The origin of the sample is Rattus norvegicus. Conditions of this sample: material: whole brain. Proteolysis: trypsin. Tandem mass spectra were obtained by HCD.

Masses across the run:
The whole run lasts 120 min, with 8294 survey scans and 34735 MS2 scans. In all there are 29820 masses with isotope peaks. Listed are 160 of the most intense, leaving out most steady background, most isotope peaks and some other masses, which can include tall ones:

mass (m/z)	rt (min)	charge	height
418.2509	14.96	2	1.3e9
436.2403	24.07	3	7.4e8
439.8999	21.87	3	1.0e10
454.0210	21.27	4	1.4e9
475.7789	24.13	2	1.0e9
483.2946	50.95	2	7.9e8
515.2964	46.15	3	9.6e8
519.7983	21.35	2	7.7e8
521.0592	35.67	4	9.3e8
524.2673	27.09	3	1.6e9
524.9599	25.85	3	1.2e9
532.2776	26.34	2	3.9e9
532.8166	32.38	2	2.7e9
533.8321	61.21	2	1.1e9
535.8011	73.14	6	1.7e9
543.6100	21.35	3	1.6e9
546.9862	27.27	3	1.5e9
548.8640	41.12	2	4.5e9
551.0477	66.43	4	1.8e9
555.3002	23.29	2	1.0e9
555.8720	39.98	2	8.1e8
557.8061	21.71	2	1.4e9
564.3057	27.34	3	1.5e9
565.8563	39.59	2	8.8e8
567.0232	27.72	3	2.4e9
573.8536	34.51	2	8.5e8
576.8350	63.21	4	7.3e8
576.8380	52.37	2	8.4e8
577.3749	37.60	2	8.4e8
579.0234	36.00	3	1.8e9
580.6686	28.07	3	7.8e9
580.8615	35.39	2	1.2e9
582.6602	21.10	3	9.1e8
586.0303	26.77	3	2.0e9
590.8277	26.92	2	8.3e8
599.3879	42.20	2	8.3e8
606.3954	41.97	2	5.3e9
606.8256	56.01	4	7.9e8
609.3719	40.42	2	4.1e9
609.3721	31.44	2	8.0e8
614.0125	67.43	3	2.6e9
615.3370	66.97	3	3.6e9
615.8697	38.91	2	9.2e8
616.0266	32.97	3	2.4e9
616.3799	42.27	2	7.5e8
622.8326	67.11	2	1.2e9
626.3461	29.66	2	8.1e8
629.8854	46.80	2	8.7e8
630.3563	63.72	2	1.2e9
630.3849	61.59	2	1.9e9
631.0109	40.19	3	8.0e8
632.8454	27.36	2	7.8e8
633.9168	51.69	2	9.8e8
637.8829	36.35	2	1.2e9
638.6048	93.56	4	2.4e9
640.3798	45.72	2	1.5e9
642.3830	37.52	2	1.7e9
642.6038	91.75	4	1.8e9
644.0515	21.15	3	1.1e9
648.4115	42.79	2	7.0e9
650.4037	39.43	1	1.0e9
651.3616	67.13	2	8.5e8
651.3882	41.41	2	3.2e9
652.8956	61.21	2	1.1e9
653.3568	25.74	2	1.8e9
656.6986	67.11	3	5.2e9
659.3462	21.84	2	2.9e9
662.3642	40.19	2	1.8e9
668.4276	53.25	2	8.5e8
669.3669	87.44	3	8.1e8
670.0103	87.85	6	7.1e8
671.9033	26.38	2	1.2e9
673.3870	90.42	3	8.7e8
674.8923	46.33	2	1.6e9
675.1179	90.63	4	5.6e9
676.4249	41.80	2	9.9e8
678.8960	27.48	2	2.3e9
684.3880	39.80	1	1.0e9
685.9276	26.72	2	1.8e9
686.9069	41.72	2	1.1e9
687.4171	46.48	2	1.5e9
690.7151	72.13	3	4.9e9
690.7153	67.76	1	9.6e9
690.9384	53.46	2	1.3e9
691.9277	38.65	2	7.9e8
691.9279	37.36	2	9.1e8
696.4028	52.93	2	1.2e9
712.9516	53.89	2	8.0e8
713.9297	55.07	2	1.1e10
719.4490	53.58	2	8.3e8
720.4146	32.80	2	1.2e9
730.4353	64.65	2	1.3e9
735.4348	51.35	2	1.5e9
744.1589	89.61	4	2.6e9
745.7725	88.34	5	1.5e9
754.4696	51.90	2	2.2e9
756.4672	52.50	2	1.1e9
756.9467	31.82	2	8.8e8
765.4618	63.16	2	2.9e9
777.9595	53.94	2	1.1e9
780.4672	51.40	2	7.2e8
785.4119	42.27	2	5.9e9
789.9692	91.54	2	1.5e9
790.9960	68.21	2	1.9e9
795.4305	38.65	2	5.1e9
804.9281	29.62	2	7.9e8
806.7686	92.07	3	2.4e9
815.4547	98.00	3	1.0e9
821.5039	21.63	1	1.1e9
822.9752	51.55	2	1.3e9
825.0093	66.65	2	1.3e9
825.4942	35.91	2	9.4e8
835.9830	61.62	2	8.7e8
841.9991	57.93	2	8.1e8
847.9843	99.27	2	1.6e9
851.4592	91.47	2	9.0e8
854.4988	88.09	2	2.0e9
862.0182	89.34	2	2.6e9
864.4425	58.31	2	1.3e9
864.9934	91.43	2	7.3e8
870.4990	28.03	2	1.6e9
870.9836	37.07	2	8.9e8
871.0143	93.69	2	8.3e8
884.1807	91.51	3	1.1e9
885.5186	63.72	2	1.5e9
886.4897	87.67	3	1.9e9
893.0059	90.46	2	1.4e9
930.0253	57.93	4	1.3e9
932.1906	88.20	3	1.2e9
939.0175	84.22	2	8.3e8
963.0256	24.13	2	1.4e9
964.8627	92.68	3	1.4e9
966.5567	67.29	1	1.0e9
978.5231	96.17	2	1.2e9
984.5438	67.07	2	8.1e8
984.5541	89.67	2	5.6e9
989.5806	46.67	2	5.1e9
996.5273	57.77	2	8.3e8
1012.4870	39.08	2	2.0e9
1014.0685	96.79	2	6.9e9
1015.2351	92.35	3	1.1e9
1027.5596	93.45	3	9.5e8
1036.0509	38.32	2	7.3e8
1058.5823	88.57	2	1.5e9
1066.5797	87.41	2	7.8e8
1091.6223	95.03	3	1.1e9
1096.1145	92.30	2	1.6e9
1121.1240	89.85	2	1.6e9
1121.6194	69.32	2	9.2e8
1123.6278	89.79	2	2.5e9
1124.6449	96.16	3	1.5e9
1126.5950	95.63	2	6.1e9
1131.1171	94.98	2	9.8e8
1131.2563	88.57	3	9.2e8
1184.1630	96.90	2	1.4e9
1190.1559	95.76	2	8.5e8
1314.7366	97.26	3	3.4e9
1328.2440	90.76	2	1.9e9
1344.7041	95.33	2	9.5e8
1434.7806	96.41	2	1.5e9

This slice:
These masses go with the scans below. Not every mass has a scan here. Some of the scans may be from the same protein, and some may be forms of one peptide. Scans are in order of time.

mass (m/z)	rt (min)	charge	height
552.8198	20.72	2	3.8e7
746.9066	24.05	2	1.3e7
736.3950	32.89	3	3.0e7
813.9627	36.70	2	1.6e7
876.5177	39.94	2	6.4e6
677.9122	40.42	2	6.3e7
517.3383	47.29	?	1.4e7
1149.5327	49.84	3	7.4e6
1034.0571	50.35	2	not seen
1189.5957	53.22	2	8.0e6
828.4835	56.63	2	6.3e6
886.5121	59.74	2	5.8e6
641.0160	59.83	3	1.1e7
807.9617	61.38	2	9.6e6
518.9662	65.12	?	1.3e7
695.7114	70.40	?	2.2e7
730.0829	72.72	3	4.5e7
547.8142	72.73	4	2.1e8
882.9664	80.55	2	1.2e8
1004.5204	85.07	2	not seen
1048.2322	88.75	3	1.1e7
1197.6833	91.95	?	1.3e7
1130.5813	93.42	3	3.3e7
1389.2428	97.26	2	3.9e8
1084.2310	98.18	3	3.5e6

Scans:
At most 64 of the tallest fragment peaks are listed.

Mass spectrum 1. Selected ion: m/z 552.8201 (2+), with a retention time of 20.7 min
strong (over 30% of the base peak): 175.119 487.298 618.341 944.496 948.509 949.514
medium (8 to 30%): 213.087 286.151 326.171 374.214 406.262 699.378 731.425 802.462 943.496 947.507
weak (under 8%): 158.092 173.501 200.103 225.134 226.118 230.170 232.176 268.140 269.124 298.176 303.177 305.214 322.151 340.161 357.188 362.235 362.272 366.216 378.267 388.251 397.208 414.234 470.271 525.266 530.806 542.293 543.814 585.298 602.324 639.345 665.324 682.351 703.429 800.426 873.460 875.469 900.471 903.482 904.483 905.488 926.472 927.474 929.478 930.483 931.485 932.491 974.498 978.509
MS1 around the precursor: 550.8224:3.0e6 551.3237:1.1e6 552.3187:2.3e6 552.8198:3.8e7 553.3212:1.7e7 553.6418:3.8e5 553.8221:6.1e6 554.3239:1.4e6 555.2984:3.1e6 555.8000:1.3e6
Fragment annotation:
mz,ion
175.12,y1 +R
303.18,y2 +Q
374.21,y3 +A
487.30,y4 +I
602.32,y5 +D
699.38,y6 +P
406.26,b1 +(+304.21)-T
618.34,b3 +PD
731.43,b4 +I
802.46,b5 +A
158.09,y1-NH3
286.15,y2-NH3
357.19,y3-NH3
470.27,y4-NH3
585.30,y5-NH3
682.35,y6-NH3
378.27,a1
703.43,a4
543.81,p-H2O++
200.10,int AQ
213.09,int PD
326.17,int PDI
397.21,int PDIA
525.27,int PDIAQ
305.21,cleaved tag
What it could be:
1. (+304.21)-TPDIAQR (prob. 0.99)

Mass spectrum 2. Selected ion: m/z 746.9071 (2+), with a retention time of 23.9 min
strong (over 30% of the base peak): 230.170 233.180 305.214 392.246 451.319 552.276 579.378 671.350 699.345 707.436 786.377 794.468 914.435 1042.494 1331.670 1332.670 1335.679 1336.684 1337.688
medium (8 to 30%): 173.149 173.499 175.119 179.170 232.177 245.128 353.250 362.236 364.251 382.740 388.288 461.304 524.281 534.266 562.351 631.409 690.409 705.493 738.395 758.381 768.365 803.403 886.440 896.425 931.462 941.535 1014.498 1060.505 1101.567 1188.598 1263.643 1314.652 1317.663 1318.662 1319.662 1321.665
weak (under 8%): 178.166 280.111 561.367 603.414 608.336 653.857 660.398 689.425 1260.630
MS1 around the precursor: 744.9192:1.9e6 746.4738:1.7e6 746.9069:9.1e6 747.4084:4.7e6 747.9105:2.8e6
Fragment annotation:
mz,ion
451.32,y1 +K(+304.21)
579.38,y2 +Q
707.44,y3 +Q
794.47,y4 +S
941.54,y5 +F
1101.57,y6 +C(+57.02)
392.25,b1 +(+304.21)-S
552.28,b2 +C(+57.02)
699.35,b3 +F
786.38,b4 +S
914.44,b5 +Q
1042.49,b6 +Q
561.37,y2-H2O
562.35,y2-NH3
689.43,y3-H2O
690.41,y3-NH3
534.27,b2-H2O
768.37,b4-H2O
896.43,b5-H2O
364.25,a1
524.28,a2
671.35,a3
758.38,a4
886.44,a5
1014.50,a6
738.40,p-NH3++
305.21,cleaved tag
What it could be:
1. (+304.21)-SC(+57.02)FSQQK(+304.21) (prob. 0.99)

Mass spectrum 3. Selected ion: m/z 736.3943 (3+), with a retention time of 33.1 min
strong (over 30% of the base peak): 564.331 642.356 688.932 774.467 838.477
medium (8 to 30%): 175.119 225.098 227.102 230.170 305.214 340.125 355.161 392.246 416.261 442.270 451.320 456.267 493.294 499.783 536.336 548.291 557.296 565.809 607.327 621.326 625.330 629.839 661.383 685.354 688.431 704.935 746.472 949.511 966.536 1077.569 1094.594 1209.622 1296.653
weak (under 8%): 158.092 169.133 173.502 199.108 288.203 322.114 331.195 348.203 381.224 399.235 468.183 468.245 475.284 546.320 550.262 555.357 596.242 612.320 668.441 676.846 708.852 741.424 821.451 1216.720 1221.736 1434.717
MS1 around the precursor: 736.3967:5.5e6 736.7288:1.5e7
Fragment annotation:
mz,ion
175.12,y1 +R
288.20,y2 +L
416.26,y3 +Q
642.36,y5 +PE
741.42,y6 +V
838.48,y7 +P
966.54,y8 +Q
1094.59,y9 +Q
1209.62,y10 +D
1296.65,y11 +S
392.25,b1 +(+304.21)-S
493.29,b2 +T
564.33,b3 +A
661.38,b4 +P
774.47,b5 +L
456.27,b6++ +H
499.78,b7++ +S
557.30,b8++ +D
621.33,b9++ +Q
685.35,b10++ +Q
158.09,y1-NH3
399.24,y3-NH3
625.33,y5-NH3
821.45,y7-NH3
949.51,y8-NH3
1077.57,y9-NH3
708.85,y12-NH3++
475.28,b2-H2O
546.32,b3-H2O
548.29,b8-H2O++
612.32,b9-H2O++
676.85,b10-NH3++
536.34,a3
746.47,a5
199.11,int PE-CO
225.10,int HS
227.10,int PE
322.11,int HSD-H2O
340.13,int HSD
348.20,int PLH
355.16,int PEQ
468.18,int HSDQ
468.25,int PEQL
550.26,int PLHSD
305.21,cleaved tag
What it could be:
1. (+304.21)-STAPLHSDQQPVPEQLR (prob. 0.99)

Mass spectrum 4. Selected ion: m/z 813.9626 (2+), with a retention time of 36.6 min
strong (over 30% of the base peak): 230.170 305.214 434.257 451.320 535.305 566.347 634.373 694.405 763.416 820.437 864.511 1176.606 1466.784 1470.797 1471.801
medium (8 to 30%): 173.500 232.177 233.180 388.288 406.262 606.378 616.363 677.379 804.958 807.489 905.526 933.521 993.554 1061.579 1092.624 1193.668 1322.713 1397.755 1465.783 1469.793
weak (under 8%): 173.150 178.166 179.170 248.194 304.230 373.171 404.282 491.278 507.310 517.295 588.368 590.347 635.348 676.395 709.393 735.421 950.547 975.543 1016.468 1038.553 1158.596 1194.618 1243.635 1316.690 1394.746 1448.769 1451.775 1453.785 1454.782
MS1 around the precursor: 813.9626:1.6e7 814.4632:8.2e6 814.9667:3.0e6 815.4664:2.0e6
Fragment annotation:
mz,ion
451.32,y1 +K(+304.21)
566.35,y2 +D
694.41,y3 +Q
807.49,y4 +L
864.51,y5 +G
993.55,y6 +E
1092.62,y7 +V
1193.67,y8 +T
434.26,b1 +(+304.21)-E
535.31,b2 +T
634.37,b3 +V
763.42,b4 +E
820.44,b5 +G
933.52,b6 +L
1061.58,b7 +Q
1176.61,b8 +D
676.40,y3-H2O
677.38,y3-NH3
975.54,y6-H2O
517.30,b2-H2O
616.36,b3-H2O
1158.60,b8-H2O
406.26,a1
507.31,a2
606.38,a3
735.42,a4
905.53,a6
804.96,p-H2O++
305.21,cleaved tag
What it could be:
1. (+304.21)-ETVEGLQDK(+304.21) (prob. 0.99)

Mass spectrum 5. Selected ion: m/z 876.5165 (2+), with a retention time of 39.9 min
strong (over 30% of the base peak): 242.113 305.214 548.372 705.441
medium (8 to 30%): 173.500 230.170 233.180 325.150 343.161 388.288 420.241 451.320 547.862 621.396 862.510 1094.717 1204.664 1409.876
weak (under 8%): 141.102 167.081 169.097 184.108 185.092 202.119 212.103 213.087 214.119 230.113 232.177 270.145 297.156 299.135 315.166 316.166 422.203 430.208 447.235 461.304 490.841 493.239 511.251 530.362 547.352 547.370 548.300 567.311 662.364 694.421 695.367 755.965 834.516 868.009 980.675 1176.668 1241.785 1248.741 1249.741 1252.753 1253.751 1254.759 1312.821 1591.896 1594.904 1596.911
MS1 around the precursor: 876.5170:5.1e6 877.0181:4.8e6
Fragment annotation:
mz,ion
451.32,y1 +K(+304.21)
548.37,y2 +P
980.68,y3 +K(+304.21)
1094.72,y4 +N
1241.79,y5 +F
621.40,y5++
1312.82,y6 +A
1409.88,y7 +P
705.44,y7++
755.97,y8++ +T
242.11,b2 +(+42.01)-AQ
343.16,b3 +T
511.25,b5 +PA
1204.66,b8 +FNK(+304.21)
530.36,y2-H2O
325.15,b3-H2O
422.20,b4-H2O
493.24,b5-H2O
214.12,a2
315.17,a3
1176.67,a8
868.01,p-NH3++
141.10,int PA-CO
169.10,int PA
202.12,int QT-CO
212.10,int QT-H2O
230.11,int QT
270.15,int TPA
316.17,int PAF
430.21,int PAFN
547.35,int NK(+304.21)
694.42,int FNK(+304.21)
862.51,int PAFNK(+304.21)
305.21,cleaved tag
What it could be:
1. (+42.01)-AQTPAFNK(+304.21)PK(+304.21) (prob. 0.99)

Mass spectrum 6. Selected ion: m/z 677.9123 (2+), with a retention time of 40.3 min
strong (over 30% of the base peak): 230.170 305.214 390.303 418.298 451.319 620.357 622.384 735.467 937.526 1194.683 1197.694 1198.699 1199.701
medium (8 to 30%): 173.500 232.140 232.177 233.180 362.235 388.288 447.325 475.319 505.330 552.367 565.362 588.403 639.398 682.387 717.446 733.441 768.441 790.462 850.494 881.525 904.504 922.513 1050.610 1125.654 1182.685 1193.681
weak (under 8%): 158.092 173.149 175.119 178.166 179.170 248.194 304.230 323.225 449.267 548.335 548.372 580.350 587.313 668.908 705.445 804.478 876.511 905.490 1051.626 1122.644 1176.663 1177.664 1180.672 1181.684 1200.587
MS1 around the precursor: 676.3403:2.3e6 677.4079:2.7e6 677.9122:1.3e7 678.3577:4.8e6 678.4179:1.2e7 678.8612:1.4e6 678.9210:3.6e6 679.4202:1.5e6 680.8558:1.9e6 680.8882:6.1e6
Fragment annotation:
mz,ion
451.32,y1 +K(+304.21)
565.36,y2 +N
622.38,y3 +G
735.47,y4 +L
850.49,y5 +D
937.53,y6 +S
418.30,b1 +(+304.21)-I
505.33,b2 +S
620.36,b3 +D
733.44,b4 +L
790.46,b5 +G
904.50,b6 +N
548.34,y2-NH3
390.30,a1
705.45,a4
876.51,a6
668.91,p-H2O++
305.21,cleaved tag
What it could be:
1. (+304.21)-ISDLGNK(+304.21) (prob. 0.90)
2. (+304.21)-LSDIGNK(+304.21) (prob. 0.10)
I/L variants: identical fragment masses.

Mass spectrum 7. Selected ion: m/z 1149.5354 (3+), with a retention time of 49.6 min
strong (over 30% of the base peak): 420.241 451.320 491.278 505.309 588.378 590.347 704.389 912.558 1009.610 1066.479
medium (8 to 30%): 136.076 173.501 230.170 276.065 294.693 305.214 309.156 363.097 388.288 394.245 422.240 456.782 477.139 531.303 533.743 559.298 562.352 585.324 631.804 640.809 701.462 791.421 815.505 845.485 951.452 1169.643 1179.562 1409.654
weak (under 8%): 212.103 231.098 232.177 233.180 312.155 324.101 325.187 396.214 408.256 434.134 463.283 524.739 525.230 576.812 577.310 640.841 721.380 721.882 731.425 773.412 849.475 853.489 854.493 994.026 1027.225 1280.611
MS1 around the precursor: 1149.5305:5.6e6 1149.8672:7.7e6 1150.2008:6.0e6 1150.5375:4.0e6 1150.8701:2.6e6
Fragment annotation:
mz,ion
451.32,y1 +K(+304.21)
588.38,y2 +H
294.69,y2++
701.46,y3 +L
815.51,y4 +N
408.26,y4++
912.56,y5 +P
456.78,y5++
1009.61,y6 +P
505.31,y6++
1169.64,y7 +C(+57.02)
585.32,y7++
721.38,y10++ +SGQ
420.24,b1 +(+304.21)-D
491.28,b2 +A
590.35,b3 +V
704.39,b4 +N
791.42,b5 +S
951.45,b6 +C(+57.02)
1066.48,b7 +D
1179.56,b8 +I
1280.61,b9 +T
1409.65,b10 +E
576.81,y7-NH3++
640.84,y8-NH3++
773.41,b5-H2O
463.28,a2
562.35,a3
212.10,int PN
231.10,int TE
276.07,int C(+57.02)D
309.16,int PPN
324.10,int YC(+57.02)
325.19,int PNL
363.10,int SC(+57.02)D
422.24,int PPNL
434.13,int C(+57.02)TGD
477.14,int NSC(+57.02)D
559.30,int PPNLH
136.08,imm(Y)
305.21,cleaved tag
577.31,y7-NH3++ isotope
721.88,y10++ isotope
What it could be:
1. (+304.21)-DAVNSC(+57.02)DITEYC(+57.02)TGDSGQC(+57.02)PPNLHK(+304.21) (prob. 0.99)

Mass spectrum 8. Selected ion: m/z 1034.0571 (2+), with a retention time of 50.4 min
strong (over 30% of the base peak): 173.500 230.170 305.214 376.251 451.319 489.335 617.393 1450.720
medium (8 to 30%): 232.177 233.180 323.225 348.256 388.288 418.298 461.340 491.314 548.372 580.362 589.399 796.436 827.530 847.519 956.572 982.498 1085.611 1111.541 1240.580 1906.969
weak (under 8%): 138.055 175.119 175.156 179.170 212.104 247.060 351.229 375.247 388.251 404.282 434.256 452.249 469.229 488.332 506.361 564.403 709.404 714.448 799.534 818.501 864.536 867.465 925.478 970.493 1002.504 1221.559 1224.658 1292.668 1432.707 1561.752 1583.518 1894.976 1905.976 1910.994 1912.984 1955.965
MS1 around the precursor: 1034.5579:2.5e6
Fragment annotation:
mz,ion
451.32,y1 +K(+304.21)
580.36,y2 +E
709.40,y3 +E
796.44,y4 +S
925.48,y5 +E
982.50,y6 +G
1111.54,y7 +E
1240.58,y8 +E
1450.72,y10 +PL
376.25,b1 +(+304.21)-A
489.34,b2 +L
617.39,b3 +Q
714.45,b4 +P
827.53,b5 +L
956.57,b6 +E
1085.61,b7 +E
1432.71,y10-H2O
1561.75,y11-NH3
348.26,a1
461.34,a2
589.40,a3
799.53,a5
469.23,int PLEE
305.21,cleaved tag
What it could be:
1. (+304.21)-ALQPLEEGESEEK(+304.21) (prob. 0.99)

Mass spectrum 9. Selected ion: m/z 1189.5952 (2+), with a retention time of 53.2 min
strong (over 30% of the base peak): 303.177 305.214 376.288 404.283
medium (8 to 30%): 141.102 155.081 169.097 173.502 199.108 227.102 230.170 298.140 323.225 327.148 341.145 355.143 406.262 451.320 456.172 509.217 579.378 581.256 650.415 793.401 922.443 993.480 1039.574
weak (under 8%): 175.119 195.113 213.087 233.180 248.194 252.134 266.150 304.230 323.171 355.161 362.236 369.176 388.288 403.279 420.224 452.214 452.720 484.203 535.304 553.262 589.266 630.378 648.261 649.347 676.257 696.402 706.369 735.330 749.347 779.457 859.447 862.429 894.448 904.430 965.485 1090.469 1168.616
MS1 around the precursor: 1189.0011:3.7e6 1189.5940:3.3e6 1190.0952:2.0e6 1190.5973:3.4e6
Fragment annotation:
mz,ion
451.32,y1 +K(+304.21)
579.38,y2 +Q
650.42,y3 +A
779.46,y4 +E
1039.57,y6 +PY
1168.62,y7 +E
404.28,b1 +(+304.21)-V
630.38,b3 +PE
859.45,b5 +ND
376.29,a1
341.15,int PEN
456.17,int PEND
676.26,int PENDGY
305.21,cleaved tag
What it could be:
1. (+304.21)-VPENDGYMEPYEAQK(+304.21) (prob. 0.99)

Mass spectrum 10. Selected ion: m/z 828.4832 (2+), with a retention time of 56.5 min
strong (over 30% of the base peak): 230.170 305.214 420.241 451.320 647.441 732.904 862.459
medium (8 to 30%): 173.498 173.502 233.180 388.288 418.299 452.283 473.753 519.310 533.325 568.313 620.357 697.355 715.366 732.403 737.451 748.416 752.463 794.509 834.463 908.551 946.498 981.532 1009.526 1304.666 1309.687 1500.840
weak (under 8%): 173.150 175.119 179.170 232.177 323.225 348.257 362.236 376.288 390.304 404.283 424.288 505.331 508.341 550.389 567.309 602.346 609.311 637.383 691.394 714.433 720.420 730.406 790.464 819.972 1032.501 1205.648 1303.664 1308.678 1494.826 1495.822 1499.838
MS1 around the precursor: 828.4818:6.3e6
Fragment annotation:
mz,ion
451.32,y1 +K(+304.21)
550.39,y2 +V
647.44,y3 +P
794.51,y4 +F
908.55,y5 +N
420.24,b1 +(+304.21)-D
533.33,b2 +I
620.36,b3 +S
748.42,b4 +Q
862.46,b5 +N
1009.53,b6 +F
1205.65,b8 +PV
602.35,b3-H2O
730.41,b4-H2O
505.33,a2
720.42,a4
834.46,a5
981.53,a6
819.97,p-NH3++
305.21,cleaved tag
What it could be:
1. (+304.21)-DISQNFPVK(+304.21) (prob. 0.99)

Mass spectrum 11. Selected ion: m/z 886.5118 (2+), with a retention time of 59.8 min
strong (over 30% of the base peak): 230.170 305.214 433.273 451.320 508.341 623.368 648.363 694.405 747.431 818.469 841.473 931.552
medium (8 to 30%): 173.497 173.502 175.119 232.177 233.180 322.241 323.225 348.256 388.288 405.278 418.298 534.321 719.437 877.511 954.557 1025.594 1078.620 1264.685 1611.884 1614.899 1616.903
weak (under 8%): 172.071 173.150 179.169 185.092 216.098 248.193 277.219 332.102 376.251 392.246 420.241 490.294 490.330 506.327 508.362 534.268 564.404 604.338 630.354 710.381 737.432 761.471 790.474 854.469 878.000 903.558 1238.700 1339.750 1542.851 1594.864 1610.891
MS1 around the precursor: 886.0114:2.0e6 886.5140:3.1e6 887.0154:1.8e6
Fragment annotation:
mz,ion
451.32,y1 +K(+304.21)
508.34,y2 +G
623.37,y3 +D
694.41,y4 +A
841.47,y5 +F
954.56,y6 +L
1025.59,y7 +A
1238.70,y9 +NV
1339.75,y10 +T
433.27,b1 +(+304.21)-Q
534.32,b2 +T
648.36,b3 +N
747.43,b4 +V
818.47,b5 +A
931.55,b6 +L
1078.62,b7 +F
1264.69,b9 +AD
490.33,y2-H2O
630.35,b3-H2O
405.28,a1
506.33,a2
719.44,a4
790.47,a5
903.56,a6
877.51,p-H2O++
878.00,p-NH3++
216.10,int TN
305.21,cleaved tag
What it could be:
1. (+304.21)-QTNVALFADGK(+304.21) (prob. 0.99)

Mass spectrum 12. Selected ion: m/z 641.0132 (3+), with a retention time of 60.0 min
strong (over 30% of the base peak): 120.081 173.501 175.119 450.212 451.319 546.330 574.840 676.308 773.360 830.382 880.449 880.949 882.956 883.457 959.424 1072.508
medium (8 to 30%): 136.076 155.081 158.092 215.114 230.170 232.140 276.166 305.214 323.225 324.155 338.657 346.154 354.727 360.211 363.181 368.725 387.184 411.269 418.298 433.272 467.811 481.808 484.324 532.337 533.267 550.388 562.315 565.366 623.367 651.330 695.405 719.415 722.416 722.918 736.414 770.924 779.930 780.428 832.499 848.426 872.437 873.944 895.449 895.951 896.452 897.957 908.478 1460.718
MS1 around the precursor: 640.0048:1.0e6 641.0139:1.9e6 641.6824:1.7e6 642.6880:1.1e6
Fragment annotation:
mz,ion
175.12,y1 +R
232.14,y2 +G
363.18,y3 +M
450.21,y4 +S
676.31,y6 +PE
338.66,y6++
773.36,y7 +P
387.18,y7++
830.38,y8 +G
959.42,y9 +E
1072.51,y10 +L
1460.72,y13 +FQL
368.73,b3++ +(+304.21)-RFQ
481.81,b5++ +LL
546.33,b6++ +E
574.84,b7++ +G
623.37,b8++ +P
736.41,b10++ +PE
779.93,b11++ +S
158.09,y1-NH3
215.11,y2-NH3
346.15,y3-NH3
719.42,b3-NH3
360.21,b3-NH3++
832.50,b4-NH3
770.92,b11-H2O++
155.08,int GP
324.16,int PPE
120.08,imm(F)
305.21,cleaved tag
780.43,b11++ isotope
What it could be:
1. (+304.21)-RFQLLEGPPESMGR (prob. 0.99)

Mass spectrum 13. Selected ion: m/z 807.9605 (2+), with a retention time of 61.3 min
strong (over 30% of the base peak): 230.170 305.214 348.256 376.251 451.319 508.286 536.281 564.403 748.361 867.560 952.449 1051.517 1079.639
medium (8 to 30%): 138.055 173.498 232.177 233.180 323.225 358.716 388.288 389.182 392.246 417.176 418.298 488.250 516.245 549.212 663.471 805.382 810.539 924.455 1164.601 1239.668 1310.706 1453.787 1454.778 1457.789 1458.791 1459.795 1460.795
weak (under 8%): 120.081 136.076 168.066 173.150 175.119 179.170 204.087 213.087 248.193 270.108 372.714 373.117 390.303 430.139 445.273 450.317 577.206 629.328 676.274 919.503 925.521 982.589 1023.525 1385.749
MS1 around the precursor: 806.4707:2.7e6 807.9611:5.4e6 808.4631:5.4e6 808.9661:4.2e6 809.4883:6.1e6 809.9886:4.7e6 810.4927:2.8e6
Fragment annotation:
mz,ion
451.32,y1 +K(+304.21)
564.40,y2 +L
663.47,y3 +V
810.54,y4 +F
867.56,y5 +G
982.59,y6 +D
1079.64,y7 +P
1239.67,y8 +C(+57.02)
376.25,b1 +(+304.21)-A
536.28,b2 +C(+57.02)
748.36,b4 +PD
805.38,b5 +G
952.45,b6 +F
1051.52,b7 +V
1164.60,b8 +L
348.26,a1
508.29,a2
924.46,a6
1023.53,a7
213.09,int PD
270.11,int PDG
373.12,int C(+57.02)PD
417.18,int PDGF
430.14,int C(+57.02)PDG
516.25,int PDGFV
629.33,int PDGFVL
120.08,imm(F)
305.21,cleaved tag
What it could be:
1. (+304.21)-AC(+57.02)PDGFVLK(+304.21) (prob. 0.99)

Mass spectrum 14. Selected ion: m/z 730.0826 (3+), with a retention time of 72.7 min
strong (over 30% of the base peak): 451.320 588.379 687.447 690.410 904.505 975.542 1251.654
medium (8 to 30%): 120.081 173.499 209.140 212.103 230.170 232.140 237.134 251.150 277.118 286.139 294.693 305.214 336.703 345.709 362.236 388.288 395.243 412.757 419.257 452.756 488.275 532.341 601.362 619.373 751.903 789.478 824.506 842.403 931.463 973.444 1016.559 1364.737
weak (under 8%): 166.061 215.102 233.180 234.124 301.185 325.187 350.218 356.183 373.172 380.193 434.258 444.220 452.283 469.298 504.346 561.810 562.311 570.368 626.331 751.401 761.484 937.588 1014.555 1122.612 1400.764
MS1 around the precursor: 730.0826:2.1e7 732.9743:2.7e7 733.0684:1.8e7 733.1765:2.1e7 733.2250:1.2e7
Fragment annotation:
mz,ion
451.32,y1 +K(+304.21)
588.38,y2 +H
294.69,y2++
687.45,y3 +V
824.51,y4 +H
412.76,y4++
937.59,y5 +I
469.30,y5++
362.24,b1 +(+304.21)-G
419.26,b2 +G
532.34,b3 +L
619.37,b4 +S
690.41,b5 +A
789.48,b6 +V
904.51,b7 +D
975.54,b8 +A
1122.61,b9 +F
1251.65,b10 +E
1364.74,b11 +I
751.40,b12++ +H
570.37,y2-H2O
601.36,b4-H2O
504.35,a3
761.48,a6
209.14,int HV-CO
215.10,int VD
237.13,int HV
251.15,int IH
277.12,int FE
286.14,int AVD
350.22,int IHV
373.17,int SAVD
380.19,int EIH
120.08,imm(F)
305.21,cleaved tag
What it could be:
1. (+304.21)-GGLSAVDAFEIHVHK(+304.21) (prob. 0.99)

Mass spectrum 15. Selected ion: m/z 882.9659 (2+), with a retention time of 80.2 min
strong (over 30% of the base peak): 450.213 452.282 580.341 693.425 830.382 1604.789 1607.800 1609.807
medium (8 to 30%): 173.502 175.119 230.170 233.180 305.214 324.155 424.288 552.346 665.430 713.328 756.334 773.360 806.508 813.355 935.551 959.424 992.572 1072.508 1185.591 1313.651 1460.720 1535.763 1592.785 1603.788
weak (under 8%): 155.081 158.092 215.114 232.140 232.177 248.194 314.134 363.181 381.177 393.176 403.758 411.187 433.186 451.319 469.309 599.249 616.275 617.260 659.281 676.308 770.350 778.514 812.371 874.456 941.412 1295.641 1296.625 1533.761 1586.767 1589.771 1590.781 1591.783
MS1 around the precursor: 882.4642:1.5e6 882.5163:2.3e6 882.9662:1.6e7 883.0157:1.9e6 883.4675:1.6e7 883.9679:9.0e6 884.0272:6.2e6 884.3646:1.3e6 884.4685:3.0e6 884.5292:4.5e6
Against scan 12, the neutral mass is about 156.10 Da lighter. Shared peaks include scan 12's y2, y3, y4, y6, y7, y8, y9 and y10.
Fragment annotation:
mz,ion
175.12,y1 +R
232.14,y2 +G
363.18,y3 +M
450.21,y4 +S
676.31,y6 +PE
773.36,y7 +P
830.38,y8 +G
959.42,y9 +E
1072.51,y10 +L
1185.59,y11 +L
1313.65,y12 +Q
452.28,b1 +(+304.21)-F
580.34,b2 +Q
693.43,b3 +L
806.51,b4 +L
935.55,b5 +E
992.57,b6 +G
158.09,y1-NH3
215.11,y2-NH3
433.19,y4-NH3
659.28,y6-NH3
756.33,y7-NH3
812.37,y8-H2O
813.36,y8-NH3
941.41,y9-H2O
1295.64,y12-H2O
1296.63,y12-NH3
424.29,a1
552.35,a2
665.43,a3
778.51,a4
874.46,p-NH3++
155.08,int GP
314.13,int PES
324.16,int PPE
381.18,int EGPP
411.19,int PPES
599.25,int PPESMG
305.21,cleaved tag
What it could be:
1. (+304.21)-FQLLEGPPESMGR (prob. 0.99)

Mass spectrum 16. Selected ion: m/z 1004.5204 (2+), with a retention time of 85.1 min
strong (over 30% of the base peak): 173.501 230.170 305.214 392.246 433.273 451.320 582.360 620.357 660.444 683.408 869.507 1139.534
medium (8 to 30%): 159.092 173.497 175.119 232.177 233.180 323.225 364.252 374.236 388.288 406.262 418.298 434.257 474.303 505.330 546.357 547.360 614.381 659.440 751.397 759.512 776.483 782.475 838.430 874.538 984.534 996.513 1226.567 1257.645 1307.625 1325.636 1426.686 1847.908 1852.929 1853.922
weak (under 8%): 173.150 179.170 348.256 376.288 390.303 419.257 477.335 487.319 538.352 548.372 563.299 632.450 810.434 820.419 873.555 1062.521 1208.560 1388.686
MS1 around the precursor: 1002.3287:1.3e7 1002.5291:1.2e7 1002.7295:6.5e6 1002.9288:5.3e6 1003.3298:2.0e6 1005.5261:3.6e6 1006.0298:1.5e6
Fragment annotation:
mz,ion
451.32,y1 +K(+304.21)
582.36,y2 +M
683.41,y3 +T
782.48,y4 +V
869.51,y5 +S
984.53,y6 +D
1257.65,y8 +SW
1388.69,y9 +M
392.25,b1 +(+304.21)-S
505.33,b2 +I
620.36,b3 +D
751.40,b4 +M
838.43,b5 +S
1139.53,b7 +WD
1226.57,b8 +S
1325.64,b9 +V
1426.69,b10 +T
487.32,b2-H2O
820.42,b5-H2O
1208.56,b8-H2O
1307.63,b9-H2O
364.25,a1
477.34,a2
810.43,a5
159.09,imm(W)
305.21,cleaved tag
What it could be:
1. (+304.21)-SIDMSWDSVTMK(+304.21) (prob. 0.99)

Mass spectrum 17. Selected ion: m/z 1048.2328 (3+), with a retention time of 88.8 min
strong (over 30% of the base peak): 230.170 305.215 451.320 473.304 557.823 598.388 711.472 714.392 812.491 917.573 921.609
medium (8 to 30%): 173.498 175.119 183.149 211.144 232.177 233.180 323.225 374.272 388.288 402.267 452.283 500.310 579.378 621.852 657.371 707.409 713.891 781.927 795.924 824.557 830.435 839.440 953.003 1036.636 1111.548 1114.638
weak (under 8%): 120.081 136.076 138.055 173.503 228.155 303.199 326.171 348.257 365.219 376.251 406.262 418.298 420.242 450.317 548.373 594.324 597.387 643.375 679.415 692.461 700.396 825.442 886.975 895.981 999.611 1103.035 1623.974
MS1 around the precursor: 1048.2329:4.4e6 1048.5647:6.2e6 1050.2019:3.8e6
Fragment annotation:
mz,ion
451.32,y1 +K(+304.21)
598.39,y2 +F
711.47,y3 +I
824.56,y4 +L
921.61,y5 +P
1036.64,y6 +D
452.28,b1 +(+304.21)-F
999.61,b3 +K(+304.21)D
500.31,b3++
1114.64,b4 +D
557.82,b4++
621.85,b5++ +Q
657.37,b6++ +A
714.39,b7++ +N
795.92,b8++ +Y
839.44,b9++ +S
895.98,b10++ +L
953.00,b11++ +N
1111.55,b14++ +SDD
830.44,b9-H2O++
886.98,b10-H2O++
1103.04,b14-NH3++
183.15,int PL-CO
211.14,int PL
326.17,int DPL
120.08,imm(F)
136.08,imm(Y)
305.22,cleaved tag
What it could be:
1. (+304.21)-FK(+304.21)DDQANYSLNSDDPLIFK(+304.21) (prob. 0.99)

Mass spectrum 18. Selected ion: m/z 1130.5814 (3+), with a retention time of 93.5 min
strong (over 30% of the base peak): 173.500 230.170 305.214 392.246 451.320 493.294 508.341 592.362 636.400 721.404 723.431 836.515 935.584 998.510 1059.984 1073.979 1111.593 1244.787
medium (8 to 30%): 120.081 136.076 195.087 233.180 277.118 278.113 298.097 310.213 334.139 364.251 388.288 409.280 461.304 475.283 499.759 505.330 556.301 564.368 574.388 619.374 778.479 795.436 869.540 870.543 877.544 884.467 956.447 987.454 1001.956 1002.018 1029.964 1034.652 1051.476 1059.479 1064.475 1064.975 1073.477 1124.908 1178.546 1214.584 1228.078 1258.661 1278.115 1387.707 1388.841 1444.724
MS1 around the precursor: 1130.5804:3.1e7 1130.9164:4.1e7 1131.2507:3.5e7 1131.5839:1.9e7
Fragment annotation:
mz,ion
451.32,y1 +K(+304.21)
508.34,y2 +G
636.40,y3 +Q
723.43,y4 +S
836.52,y5 +I
935.58,y6 +V
1034.65,y7 +V
1244.79,y9 +PL
1388.84,y11 +GS
1002.02,y16++
392.25,b1 +(+304.21)-S
493.29,b2 +T
592.36,b3 +V
721.40,b4 +E
884.47,b5 +Y
998.51,b6 +N
1111.59,b7 +I
1258.66,b8 +F
1387.71,b9 +E
1444.72,b10 +G
1029.96,b15++
1073.48,b16++ +S
1178.55,b18++ +PL
1228.08,b19++ +V
619.37,y3-NH3
475.28,b2-H2O
1064.48,b16-H2O++
1064.98,b16-NH3++
364.25,a1
564.37,a3
1124.91,p-NH3+++
195.09,int HG
277.12,int FE
278.11,int YN
298.10,int C(+57.02)H
310.21,int PLV
334.14,int FEG
409.28,int PLVV
120.08,imm(F)
136.08,imm(Y)
305.21,cleaved tag
1073.98,b16++ isotope
What it could be:
1. (+304.21)-STVEYNIFEGMEC(+57.02)HGSPLVVISQGK(+304.21) (prob. 0.99)

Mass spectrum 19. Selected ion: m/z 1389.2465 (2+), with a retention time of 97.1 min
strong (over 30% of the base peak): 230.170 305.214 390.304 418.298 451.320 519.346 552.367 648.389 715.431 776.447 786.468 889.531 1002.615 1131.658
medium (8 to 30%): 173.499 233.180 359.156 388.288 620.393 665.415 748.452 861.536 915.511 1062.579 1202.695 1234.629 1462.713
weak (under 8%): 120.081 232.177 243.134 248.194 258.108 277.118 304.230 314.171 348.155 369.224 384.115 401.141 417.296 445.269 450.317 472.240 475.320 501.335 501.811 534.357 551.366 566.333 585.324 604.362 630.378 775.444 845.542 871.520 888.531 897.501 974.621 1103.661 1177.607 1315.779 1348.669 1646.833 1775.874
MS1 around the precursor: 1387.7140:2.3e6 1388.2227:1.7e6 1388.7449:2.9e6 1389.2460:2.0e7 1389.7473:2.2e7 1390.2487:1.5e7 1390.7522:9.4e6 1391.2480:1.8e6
Fragment annotation:
mz,ion
451.32,y1 +K(+304.21)
552.37,y2 +T
715.43,y3 +Y
786.47,y4 +A
915.51,y5 +E
1062.58,y6 +F
1177.61,y7 +D
1234.63,y8 +G
1348.67,y9 +N
1462.71,y10 +N
1646.83,y12 +AI
1775.87,y13 +E
418.30,b1 +(+304.21)-I
519.35,b2 +T
648.39,b3 +E
776.45,b4 +Q
889.53,b5 +L
1002.62,b6 +I
1131.66,b7 +E
1202.70,b8 +A
1315.78,b9 +I
534.36,y2-H2O
897.50,y5-H2O
501.34,b2-H2O
630.38,b3-H2O
871.52,b5-H2O
390.30,a1
620.39,a3
748.45,a4
861.54,a5
974.62,a6
1103.66,a7
243.13,int IE
258.11,int EQ
277.12,int FE
314.17,int IEA
348.16,int FEA
359.16,int TEQ
401.14,int NNGD
472.24,int TEQL
120.08,imm(F)
305.21,cleaved tag
What it could be:
1. (+304.21)-ITEQLIEAINNGDFEAYTK(+304.21) (prob. 0.99)

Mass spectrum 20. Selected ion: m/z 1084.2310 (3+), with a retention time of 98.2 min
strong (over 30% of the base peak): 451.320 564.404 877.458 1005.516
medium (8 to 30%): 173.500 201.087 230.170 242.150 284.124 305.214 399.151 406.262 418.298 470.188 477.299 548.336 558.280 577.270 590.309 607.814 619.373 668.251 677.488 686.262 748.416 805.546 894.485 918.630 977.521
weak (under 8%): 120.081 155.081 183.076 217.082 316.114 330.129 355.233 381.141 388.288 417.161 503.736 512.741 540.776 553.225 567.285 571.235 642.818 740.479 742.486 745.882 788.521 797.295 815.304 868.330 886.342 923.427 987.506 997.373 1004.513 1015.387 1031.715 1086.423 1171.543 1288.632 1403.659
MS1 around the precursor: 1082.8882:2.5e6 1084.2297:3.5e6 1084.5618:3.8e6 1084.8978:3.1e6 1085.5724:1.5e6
Fragment annotation:
mz,ion
451.32,y1 +K(+304.21)
564.40,y2 +L
677.49,y3 +L
805.55,y4 +Q
918.63,y5 +I
1031.72,y6 +I
406.26,b1 +(+304.21)-T
477.30,b2 +A
548.34,b3 +A
619.37,b4 +A
748.42,b5 +E
877.46,b6 +E
1005.52,b7 +Q
1288.63,b10 +PGE
1403.66,b11 +D
788.52,y4-NH3
987.51,b7-H2O
977.52,a7
155.08,int PG
183.08,int AE-H2O
201.09,int AE
217.08,int TD
242.15,int IQ
284.12,int PGE
316.11,int EDA
330.13,int AEE
355.23,int IIQ
399.15,int PGED
417.16,int EDAT
470.19,int PGEDA
571.24,int PGEDAT
305.21,cleaved tag
What it could be:
1. (+304.21)-TAAAEEQPGEDATDEAEAEIIQLLK(+304.21) (prob. 0.99)

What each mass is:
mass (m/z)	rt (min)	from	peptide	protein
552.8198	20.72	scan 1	(+304.21)-TPDIAQR	Stk39
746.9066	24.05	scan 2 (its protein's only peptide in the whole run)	(+304.21)-SC(+57.02)FSQQK(+304.21)	Dtna (rests on one peptide)
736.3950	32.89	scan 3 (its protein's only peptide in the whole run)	(+304.21)-STAPLHSDQQPVPEQLR	Dgkz (rests on one peptide)
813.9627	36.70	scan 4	(+304.21)-ETVEGLQDK(+304.21)	Clip2
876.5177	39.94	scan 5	(+42.01)-AQTPAFNK(+304.21)PK(+304.21)	Ada
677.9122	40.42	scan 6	(+304.21)-ISDLGNK(+304.21)	Wdr47
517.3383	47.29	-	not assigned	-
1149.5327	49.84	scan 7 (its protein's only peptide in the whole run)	(+304.21)-DAVNSC(+57.02)DITEYC(+57.02)TGDSGQC(+57.02)PPNLHK(+304.21)	Adam23 (rests on one peptide)
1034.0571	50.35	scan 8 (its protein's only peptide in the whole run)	(+304.21)-ALQPLEEGESEEK(+304.21)	Mvp (rests on one peptide)
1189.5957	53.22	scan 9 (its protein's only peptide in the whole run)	(+304.21)-VPENDGYMEPYEAQK(+304.21)	Shf (rests on one peptide)
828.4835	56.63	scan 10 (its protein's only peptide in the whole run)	(+304.21)-DISQNFPVK(+304.21)	UDP-glucose glycoprotein glucosyltransferase 2 (A0A8I6AAP2) (rests on one peptide)
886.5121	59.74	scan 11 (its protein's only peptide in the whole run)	(+304.21)-QTNVALFADGK(+304.21)	Sema6d (rests on one peptide)
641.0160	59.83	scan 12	(+304.21)-RFQLLEGPPESMGR	Gdi1
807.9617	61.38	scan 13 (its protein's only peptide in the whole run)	(+304.21)-AC(+57.02)PDGFVLK(+304.21)	Nsg1 (rests on one peptide)
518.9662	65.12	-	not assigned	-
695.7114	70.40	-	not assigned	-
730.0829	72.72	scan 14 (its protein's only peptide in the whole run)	(+304.21)-GGLSAVDAFEIHVHK(+304.21)	Dag1 (rests on one peptide)
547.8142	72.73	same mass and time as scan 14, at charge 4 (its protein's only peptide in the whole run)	(+304.21)-GGLSAVDAFEIHVHK(+304.21)	Dag1 (rests on one peptide)
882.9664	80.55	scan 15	(+304.21)-FQLLEGPPESMGR	Gdi1
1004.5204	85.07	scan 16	(+304.21)-SIDMSWDSVTMK(+304.21)	Puf60
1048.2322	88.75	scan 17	(+304.21)-FK(+304.21)DDQANYSLNSDDPLIFK(+304.21)	Ada
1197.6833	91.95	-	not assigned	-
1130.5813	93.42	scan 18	(+304.21)-STVEYNIFEGMEC(+57.02)HGSPLVVISQGK(+304.21)	Crmp1
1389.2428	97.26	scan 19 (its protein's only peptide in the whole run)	(+304.21)-ITEQLIEAINNGDFEAYTK(+304.21)	Camk2g (rests on one peptide)
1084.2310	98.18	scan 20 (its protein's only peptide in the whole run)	(+304.21)-TAAAEEQPGEDATDEAEAEIIQLLK(+304.21)	Ttc19 (rests on one peptide)

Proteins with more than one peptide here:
- Scans 5 and 17: 2 peptides of Adenosine deaminase (Ada, Q920P6). These scans cover residues 2-11 and 283-301 of its 352 residues.
- Scans 12 and 15: 2 peptides of Rab GDP dissociation inhibitor alpha (Gdi1, P50398). These scans cover residues 55-68 of its 447 residues.